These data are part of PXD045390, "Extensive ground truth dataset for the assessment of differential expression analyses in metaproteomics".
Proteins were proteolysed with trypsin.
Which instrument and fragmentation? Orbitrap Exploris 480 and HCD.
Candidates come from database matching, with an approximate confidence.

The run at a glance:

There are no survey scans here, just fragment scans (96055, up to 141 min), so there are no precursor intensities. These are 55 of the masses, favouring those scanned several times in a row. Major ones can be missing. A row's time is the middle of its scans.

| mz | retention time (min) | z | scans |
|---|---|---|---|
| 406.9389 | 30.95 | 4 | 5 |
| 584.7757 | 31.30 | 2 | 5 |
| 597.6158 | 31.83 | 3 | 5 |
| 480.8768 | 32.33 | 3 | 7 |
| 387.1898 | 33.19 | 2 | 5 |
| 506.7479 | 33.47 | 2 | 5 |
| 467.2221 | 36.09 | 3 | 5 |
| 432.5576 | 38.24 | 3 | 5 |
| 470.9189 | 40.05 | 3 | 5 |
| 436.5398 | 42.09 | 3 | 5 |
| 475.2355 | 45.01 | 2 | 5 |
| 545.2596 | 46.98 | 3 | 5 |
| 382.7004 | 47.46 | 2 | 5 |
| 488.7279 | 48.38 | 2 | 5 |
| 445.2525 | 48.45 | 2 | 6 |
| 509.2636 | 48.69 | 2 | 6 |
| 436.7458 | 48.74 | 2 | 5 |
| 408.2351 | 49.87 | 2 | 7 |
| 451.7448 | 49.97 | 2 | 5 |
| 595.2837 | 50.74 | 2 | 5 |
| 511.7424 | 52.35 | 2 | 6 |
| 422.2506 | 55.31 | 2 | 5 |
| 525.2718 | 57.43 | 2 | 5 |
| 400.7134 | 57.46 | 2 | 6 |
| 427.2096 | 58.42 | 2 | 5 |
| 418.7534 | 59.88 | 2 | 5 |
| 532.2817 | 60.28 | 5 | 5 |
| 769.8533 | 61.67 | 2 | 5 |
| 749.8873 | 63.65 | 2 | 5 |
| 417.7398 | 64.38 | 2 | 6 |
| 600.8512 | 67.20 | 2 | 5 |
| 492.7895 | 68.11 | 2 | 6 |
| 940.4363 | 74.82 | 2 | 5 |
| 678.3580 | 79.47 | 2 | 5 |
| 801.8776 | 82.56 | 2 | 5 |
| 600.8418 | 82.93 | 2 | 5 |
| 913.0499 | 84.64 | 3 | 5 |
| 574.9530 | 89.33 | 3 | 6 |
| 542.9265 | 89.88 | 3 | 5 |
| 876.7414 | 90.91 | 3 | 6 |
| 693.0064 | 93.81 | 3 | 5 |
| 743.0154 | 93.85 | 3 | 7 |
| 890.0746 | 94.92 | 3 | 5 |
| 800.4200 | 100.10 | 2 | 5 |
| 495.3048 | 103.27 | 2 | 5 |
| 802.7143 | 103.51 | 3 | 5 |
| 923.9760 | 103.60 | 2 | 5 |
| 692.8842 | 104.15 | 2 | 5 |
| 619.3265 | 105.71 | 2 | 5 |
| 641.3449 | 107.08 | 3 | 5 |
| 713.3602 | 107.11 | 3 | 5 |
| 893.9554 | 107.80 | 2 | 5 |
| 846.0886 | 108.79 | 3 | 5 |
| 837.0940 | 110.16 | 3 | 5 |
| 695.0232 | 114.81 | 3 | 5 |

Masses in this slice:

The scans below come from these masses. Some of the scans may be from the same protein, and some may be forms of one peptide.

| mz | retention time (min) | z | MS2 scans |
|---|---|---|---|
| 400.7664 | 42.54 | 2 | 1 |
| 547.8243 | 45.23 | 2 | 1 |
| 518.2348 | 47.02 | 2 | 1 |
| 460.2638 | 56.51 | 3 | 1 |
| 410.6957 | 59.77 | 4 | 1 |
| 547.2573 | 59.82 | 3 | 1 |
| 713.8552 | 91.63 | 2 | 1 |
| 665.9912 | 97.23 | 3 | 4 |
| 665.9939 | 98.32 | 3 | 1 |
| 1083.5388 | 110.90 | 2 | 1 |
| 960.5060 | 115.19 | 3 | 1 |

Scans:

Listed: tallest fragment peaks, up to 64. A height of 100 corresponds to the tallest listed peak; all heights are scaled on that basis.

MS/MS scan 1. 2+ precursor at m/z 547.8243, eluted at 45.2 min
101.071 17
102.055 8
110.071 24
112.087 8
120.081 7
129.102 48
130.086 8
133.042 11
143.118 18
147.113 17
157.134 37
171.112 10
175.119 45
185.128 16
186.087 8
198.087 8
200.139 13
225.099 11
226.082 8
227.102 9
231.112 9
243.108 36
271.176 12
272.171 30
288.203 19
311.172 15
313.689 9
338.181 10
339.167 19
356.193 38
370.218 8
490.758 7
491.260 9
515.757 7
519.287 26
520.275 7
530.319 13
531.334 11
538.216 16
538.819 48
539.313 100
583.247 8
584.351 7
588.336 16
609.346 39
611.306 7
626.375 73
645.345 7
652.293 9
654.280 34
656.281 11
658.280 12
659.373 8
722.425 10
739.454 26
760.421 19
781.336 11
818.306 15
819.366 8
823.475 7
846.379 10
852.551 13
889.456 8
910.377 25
Fragment assignments: 175.119: y1 +R, 272.171: y2 +P, 626.375: y5 +PTR, 313.689: y5++, 739.454: y6 +L, 852.551: y7 +I, 243.108: b2 +QN, 356.193: b3 +I, 823.475: b7, 609.346: y5-NH3, 722.425: y6-NH3, 225.099: b2-H2O, 226.082: b2-NH3, 338.181: b3-H2O, 339.167: b3-NH3, 101.071: a1, 538.819: prec-H2O++, 539.313: prec-NH3++, 112.087: R-NH3 immonium
Proposed peptides:
1. QNILPTRPR, probability 0.99
Protein: Pantothenate kinase (coaA, Q1MNG0, Rhizobium johnstonii)

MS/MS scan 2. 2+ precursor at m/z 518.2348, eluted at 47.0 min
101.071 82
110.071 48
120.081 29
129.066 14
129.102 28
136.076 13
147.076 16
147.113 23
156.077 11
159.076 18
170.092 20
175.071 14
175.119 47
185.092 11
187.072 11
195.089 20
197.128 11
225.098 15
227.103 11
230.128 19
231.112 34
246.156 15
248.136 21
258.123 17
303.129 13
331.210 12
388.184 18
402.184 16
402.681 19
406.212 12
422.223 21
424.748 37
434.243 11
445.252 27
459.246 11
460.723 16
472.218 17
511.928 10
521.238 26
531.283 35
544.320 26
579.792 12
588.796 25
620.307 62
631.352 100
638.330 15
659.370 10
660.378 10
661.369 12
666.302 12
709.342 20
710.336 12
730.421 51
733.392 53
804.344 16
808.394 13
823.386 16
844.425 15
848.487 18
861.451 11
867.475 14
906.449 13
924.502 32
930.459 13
Fragment assignments: 175.119: y1 +R, 459.246: y3 +FH, 709.342: y5 +SY, 823.386: y6 +N, 460.723: y7++ +P, 185.092: a2, 110.071: H immonium, 120.081: F immonium, 136.076: Y immonium
Proposed peptides:
1. DPNSYFHR, probability 0.90
Protein: Pantothenate kinase (coaA, Q1MNG0, Rhizobium johnstonii)
Further peaks fit a co-eluting peptide: SSQIVDC[+57.0215]VK, 2+, precursor 518.26. Ions: 147.113: y1, 175.071: b2, 303.129: b3, 406.212: y3, 521.238: y4, 620.307: y5, 733.392: y6, 861.451: y7

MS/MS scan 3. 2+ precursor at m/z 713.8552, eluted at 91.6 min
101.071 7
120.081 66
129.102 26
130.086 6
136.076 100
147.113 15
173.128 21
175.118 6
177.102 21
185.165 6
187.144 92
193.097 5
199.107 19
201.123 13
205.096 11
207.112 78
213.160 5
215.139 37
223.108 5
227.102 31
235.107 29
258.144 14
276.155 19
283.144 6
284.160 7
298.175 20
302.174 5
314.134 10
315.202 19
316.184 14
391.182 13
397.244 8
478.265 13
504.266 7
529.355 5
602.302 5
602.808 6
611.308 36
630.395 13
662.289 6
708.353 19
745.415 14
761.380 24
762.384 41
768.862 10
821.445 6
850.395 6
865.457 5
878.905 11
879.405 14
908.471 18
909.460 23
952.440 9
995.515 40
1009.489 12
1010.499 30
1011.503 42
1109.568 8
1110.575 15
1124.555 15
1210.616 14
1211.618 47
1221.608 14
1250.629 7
Fragment assignments: 175.118: y1 +R, 630.395: y6, 745.415: y7 +D, 908.471: y8 +Y, 995.515: y9 +S, 1124.555: y10 +E, 1221.608: y11 +P, 611.308: y11++, 205.096: b2 +GF, 602.302: y11-H2O++, 177.102: a2, 314.134: int(PES), 120.081: F immonium, 136.076: Y immonium, 602.808: y11-H2O++ iso1
Proposed peptides:
1. GFPESYDTGAILR isolated at M+1, probability 0.99
Protein: Pantothenate kinase (coaA, Q1MNG0, Rhizobium johnstonii)

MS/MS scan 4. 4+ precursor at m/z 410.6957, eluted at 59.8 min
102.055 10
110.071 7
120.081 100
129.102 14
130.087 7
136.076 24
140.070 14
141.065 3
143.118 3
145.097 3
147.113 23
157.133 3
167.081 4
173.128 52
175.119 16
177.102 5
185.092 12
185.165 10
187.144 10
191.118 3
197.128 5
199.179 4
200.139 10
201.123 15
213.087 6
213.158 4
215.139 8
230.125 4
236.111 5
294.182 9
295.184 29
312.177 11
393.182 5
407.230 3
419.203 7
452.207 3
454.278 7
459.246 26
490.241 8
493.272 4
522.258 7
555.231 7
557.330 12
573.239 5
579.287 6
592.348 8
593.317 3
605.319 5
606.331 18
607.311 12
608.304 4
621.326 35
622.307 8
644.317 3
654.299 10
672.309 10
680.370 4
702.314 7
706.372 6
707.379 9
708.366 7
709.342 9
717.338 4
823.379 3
Relative to scan 2, this peptide measures about 604.30 Da heavier. The peaks in common include that scan's y1, y3, y5 and y6.
Fragment assignments: 175.119: y1 +R, 312.177: y2 +H, 459.246: y3 +F, 230.125: y3++, 622.307: y4 +Y, 709.342: y5 +S, 823.379: y6 +N, 452.207: y7-NH3++, 213.087: b2-H2O, 702.314: b6-H2O, 102.055: a1, 419.203: int(FRD), 490.241: int(AFRD), 110.071: H immonium, 120.081: F immonium, 136.076: Y immonium
Proposed peptides:
1. ETAFRDPNSYFHR, probability 0.99
Protein: Pantothenate kinase (coaA, Q1MNG0, Rhizobium johnstonii)

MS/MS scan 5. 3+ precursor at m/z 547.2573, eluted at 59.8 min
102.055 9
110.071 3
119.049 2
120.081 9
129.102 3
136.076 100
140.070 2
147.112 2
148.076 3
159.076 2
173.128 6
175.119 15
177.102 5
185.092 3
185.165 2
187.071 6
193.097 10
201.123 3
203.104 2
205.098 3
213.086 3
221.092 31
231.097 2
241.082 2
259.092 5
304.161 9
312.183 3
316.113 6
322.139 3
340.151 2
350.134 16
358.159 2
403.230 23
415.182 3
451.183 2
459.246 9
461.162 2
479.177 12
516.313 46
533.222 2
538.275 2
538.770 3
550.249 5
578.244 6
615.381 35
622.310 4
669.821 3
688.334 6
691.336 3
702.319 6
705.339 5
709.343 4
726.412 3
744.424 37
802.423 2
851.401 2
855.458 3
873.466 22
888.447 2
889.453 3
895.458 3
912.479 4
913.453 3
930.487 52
Same neutral mass as scan 4, at another charge and at about the same time. Shared peaks include that scan's y1, y3, y4 and y5.
Fragment assignments: 175.119: y1 +R, 459.246: y3 +FH, 622.310: y4 +Y, 709.343: y5 +S, 669.821: y10++, 705.339: y11++ +A, 231.097: b2 +ET, 691.336: y5-H2O, 213.086: b2-H2O, 702.319: b6-H2O, 102.055: a1, 203.104: a2, 110.071: H immonium, 120.081: F immonium, 136.076: Y immonium
Proposed peptides:
1. ETAFRDPNSYFHR, probability 0.99
Protein: Pantothenate kinase (coaA, Q1MNG0, Rhizobium johnstonii)
Further peaks fit a co-eluting peptide: YGEEVIVER, 2+, precursor 547.28. Ions: 221.092: b2, 304.161: y2, 350.134: b3, 403.230: y3, 479.177: b4, 516.313: y4, 578.244: b5, 615.381: y5, 744.424: y6, 873.466: y7, 930.487: y8

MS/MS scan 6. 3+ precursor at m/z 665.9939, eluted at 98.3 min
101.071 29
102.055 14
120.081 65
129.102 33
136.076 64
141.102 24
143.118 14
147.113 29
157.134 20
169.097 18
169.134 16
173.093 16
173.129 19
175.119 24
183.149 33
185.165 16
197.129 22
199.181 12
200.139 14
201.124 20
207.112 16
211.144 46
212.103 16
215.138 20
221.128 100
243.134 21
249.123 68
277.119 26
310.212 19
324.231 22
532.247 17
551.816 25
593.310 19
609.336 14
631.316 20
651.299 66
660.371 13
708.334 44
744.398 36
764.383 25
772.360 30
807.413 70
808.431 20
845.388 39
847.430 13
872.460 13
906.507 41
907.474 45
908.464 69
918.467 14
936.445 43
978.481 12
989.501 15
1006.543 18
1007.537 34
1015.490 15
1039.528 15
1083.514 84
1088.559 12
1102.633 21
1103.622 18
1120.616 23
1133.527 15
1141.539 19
Fragment assignments: 147.113: y1 +K, 651.299: y5, 764.383: y6 +L, 978.481: y8 +DV, 1141.539: y9 +Y, 169.097: b2 +AP, 1133.527: b10, 129.102: y1-H2O, 141.102: a2, 102.055: E immonium, 136.076: Y immonium
Proposed peptides:
1. APSYSHLVYDVLPDEYK, probability 0.90
Protein: Pantothenate kinase (coaA, Q1MNG0, Rhizobium johnstonii)
Further peaks fit a co-eluting peptide: LPIVYIVENNR, 2+, precursor 665.38. Ions: 175.119: y1, 211.144: b2, 324.231: b3, 532.247: y4, 631.316: y5, 744.398: y6

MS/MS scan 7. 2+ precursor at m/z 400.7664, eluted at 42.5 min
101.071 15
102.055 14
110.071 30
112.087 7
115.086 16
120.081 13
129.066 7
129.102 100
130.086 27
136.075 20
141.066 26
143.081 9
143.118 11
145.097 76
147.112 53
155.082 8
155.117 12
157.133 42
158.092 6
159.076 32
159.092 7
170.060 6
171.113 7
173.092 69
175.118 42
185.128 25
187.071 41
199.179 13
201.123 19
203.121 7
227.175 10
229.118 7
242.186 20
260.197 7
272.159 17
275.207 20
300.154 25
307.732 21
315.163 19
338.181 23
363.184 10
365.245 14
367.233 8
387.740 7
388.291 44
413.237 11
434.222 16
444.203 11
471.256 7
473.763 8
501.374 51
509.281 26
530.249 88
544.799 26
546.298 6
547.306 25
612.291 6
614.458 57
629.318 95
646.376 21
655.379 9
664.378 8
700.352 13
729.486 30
Fragment assignments: 147.112: y1 +K, 275.207: y2 +K, 388.291: y3 +L, 501.374: y4 +I, 614.458: y5 +L, 307.732: y5++, 729.486: y6 +D, 365.245: y6++, 187.071: b2 +AD, 300.154: b3 +L, 413.237: b4 +I, 129.102: y1-H2O, 130.086: y1-NH3, 159.076: a2, 272.159: a3
Proposed peptides:
1. ADLILKK, probability 0.95
Protein: Pantothenate kinase (coaA, Q1MNG0, Rhizobium johnstonii)
Further peaks fit a co-eluting peptide: LAAGDKVIASEK, 3+, precursor 401.23. Ions: 185.128: b2, 363.184: y3, 434.222: y4, 547.306: y5, 646.376: y6, 655.379: b7

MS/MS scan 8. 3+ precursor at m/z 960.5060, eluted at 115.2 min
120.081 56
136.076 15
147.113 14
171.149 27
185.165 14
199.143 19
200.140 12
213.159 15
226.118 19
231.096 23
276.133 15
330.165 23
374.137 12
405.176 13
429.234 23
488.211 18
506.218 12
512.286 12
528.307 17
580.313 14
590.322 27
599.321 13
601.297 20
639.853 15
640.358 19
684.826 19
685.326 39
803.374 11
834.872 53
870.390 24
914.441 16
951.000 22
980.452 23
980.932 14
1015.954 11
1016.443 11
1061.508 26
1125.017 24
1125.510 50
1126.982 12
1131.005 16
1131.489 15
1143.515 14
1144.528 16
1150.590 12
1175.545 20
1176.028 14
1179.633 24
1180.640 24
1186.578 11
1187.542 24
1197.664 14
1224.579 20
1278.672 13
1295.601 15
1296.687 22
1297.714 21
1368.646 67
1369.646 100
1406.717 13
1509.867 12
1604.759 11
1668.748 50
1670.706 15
Fragment assignments: 147.113: y1 +K, 580.313: y5, 980.452: y9, 1143.515: y10 +Y, 1368.646: y12 +PQ, 684.826: y12++, 213.159: b2 +IV, 1197.664: b13, 599.321: b13++, 1125.510: y10-H2O, 1179.633: b13-H2O, 1180.640: b13-NH3, 590.322: b13-H2O++, 639.853: b14-H2O++, 640.358: b14-NH3++, 185.165: a2, 120.081: F immonium, 136.076: Y immonium, 685.326: y12++ iso1, 1144.528: y10 iso1, 1369.646: y12 iso1
Proposed peptides:
1. IVADALKGGDVASVIVPQYGLDDGTFQK isolated at M+3, probability 0.45
Protein: Thiamine-phosphate pyrophosphorylase like protein (thiE2, Q1MC02, Rhizobium johnstonii), if the peptide is right

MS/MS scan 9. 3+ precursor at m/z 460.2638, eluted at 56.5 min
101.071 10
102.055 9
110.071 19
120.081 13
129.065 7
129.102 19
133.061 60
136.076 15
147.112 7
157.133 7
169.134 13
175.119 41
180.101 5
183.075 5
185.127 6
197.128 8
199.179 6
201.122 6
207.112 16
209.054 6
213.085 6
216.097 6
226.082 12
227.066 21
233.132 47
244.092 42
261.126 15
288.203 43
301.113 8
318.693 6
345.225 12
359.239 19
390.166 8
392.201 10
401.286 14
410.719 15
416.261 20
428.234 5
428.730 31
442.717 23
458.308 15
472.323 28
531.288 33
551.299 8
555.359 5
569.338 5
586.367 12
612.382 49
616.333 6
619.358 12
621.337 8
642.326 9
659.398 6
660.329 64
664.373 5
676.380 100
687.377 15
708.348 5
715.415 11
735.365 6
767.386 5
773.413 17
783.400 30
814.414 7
Fragment assignments: 175.119: y1 +R, 288.203: y2 +L, 359.239: y3 +A, 458.308: y4 +V, 586.367: y5 +Q, 715.415: y6 +E, 664.373: b6, 569.338: y5-NH3, 101.071: Q immonium, 102.055: E immonium, 110.071: H immonium
Proposed peptides:
1. GKDHLIEQVALR, probability 0.99
Protein: Pantothenate kinase (coaA, Q1MNG0, Rhizobium johnstonii)
Further peaks fit a co-eluting peptide: DQGM[+15.9949]AILR, 2+, precursor 460.24. Ions: 244.092: b2, 301.113: b3, 401.286: y3, 472.323: y4, 619.358: y5, 676.380: y6

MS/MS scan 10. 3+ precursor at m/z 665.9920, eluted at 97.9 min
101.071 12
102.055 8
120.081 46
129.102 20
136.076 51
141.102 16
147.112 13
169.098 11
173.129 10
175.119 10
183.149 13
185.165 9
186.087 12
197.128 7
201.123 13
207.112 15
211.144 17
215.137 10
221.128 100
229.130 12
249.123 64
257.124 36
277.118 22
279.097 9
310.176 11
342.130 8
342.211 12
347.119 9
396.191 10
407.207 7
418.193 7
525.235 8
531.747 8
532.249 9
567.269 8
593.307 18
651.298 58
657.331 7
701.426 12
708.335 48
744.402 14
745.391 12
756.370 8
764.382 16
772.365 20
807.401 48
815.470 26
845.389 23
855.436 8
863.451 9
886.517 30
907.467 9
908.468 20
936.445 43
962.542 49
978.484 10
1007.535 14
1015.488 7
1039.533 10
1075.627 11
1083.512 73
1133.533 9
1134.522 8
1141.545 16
Same precursor as scan 6 and at about the same time. The peaks in common include that scan's b2, b10, y1, y5, y6, y8 and y9.
Fragment assignments: 147.112: y1 +K, 310.176: y2 +Y, 651.298: y5 +PDE, 764.382: y6 +L, 863.451: y7 +V, 978.484: y8 +D, 1141.545: y9 +Y, 169.098: b2 +AP, 756.370: b7, 855.436: b8 +V, 1133.533: b10 +YD, 567.269: b10++, 129.102: y1-H2O, 141.102: a2, 102.055: E immonium, 136.076: Y immonium
Proposed peptides:
1. APSYSHLVYDVLPDEYK, probability 0.99
Protein: Pantothenate kinase (coaA, Q1MNG0, Rhizobium johnstonii)
Further peaks fit a co-eluting peptide: TFFEVDSVTMR, 2+, precursor 666.32. Ions: 175.119: y1, 249.123: b2, 396.191: b3, 407.207: y3, 525.235: b4, 593.307: y5, 708.335: y6, 807.401: y7, 936.445: y8, 1083.512: y9

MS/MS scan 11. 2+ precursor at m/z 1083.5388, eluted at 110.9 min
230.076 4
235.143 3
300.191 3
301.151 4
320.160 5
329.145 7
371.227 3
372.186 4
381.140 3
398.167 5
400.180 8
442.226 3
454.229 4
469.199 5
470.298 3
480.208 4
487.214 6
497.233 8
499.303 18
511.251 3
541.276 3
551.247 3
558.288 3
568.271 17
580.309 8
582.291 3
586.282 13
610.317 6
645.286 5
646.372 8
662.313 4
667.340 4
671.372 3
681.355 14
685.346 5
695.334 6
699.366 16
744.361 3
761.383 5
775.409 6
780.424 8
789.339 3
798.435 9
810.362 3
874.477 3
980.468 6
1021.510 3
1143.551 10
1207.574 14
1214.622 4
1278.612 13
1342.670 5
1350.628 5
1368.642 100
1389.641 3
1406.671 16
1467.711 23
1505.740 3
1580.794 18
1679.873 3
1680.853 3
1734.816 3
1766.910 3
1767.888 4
Fragment assignments: 580.309: y5, 695.334: y6 +D, 810.362: y7 +D, 980.468: y9 +GL, 1368.642: y12 +PQY, 1467.711: y13 +V, 1580.794: y14 +I, 1679.873: y15 +V, 230.076: b3 +GGD, 329.145: b4 +V, 400.180: b5 +A, 487.214: b6 +S, 586.282: b7 +V, 699.366: b8 +I, 798.435: b9 +V, 1350.628: y12-H2O, 469.199: b6-H2O, 568.271: b7-H2O, 681.355: b8-H2O, 780.424: b9-H2O, 301.151: a4, 372.186: a5, 558.288: a7, 671.372: a8, 300.191: int(SVI), 371.227: int(ASVI)
Proposed peptides:
1. GGDVASVIVPQYGLDDGTFQK, probability 0.99
Protein: Thiamine-phosphate pyrophosphorylase like protein (thiE2, Q1MC02, Rhizobium johnstonii)

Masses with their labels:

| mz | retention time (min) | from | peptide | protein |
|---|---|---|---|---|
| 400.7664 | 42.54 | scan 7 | ADLILKK | coaA |
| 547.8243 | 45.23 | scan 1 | QNILPTRPR | coaA |
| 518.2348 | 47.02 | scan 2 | DPNSYFHR | coaA |
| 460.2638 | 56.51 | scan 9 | GKDHLIEQVALR | coaA |
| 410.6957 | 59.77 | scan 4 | ETAFRDPNSYFHR | coaA |
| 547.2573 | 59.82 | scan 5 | ETAFRDPNSYFHR | coaA |
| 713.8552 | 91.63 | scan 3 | GFPESYDTGAILR isolated at M+1 | coaA |
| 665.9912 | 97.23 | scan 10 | APSYSHLVYDVLPDEYK | coaA |
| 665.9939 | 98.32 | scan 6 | APSYSHLVYDVLPDEYK | coaA |
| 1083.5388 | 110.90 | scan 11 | GGDVASVIVPQYGLDDGTFQK | thiE2 |
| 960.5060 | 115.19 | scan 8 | IVADALKGGDVASVIVPQYGLDDGTFQK isolated at M+3 (only a guess) | thiE2, if the peptide is right |

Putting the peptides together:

- Scans 1, 2, 3, 4, 5, 6, 7, 9 and 10: 7 peptides of Pantothenate kinase (coaA, Q1MNG0, Rhizobium johnstonii). These scans cover residues 160-172, 186-202, 263-275 and 302-329 of its 331 residues.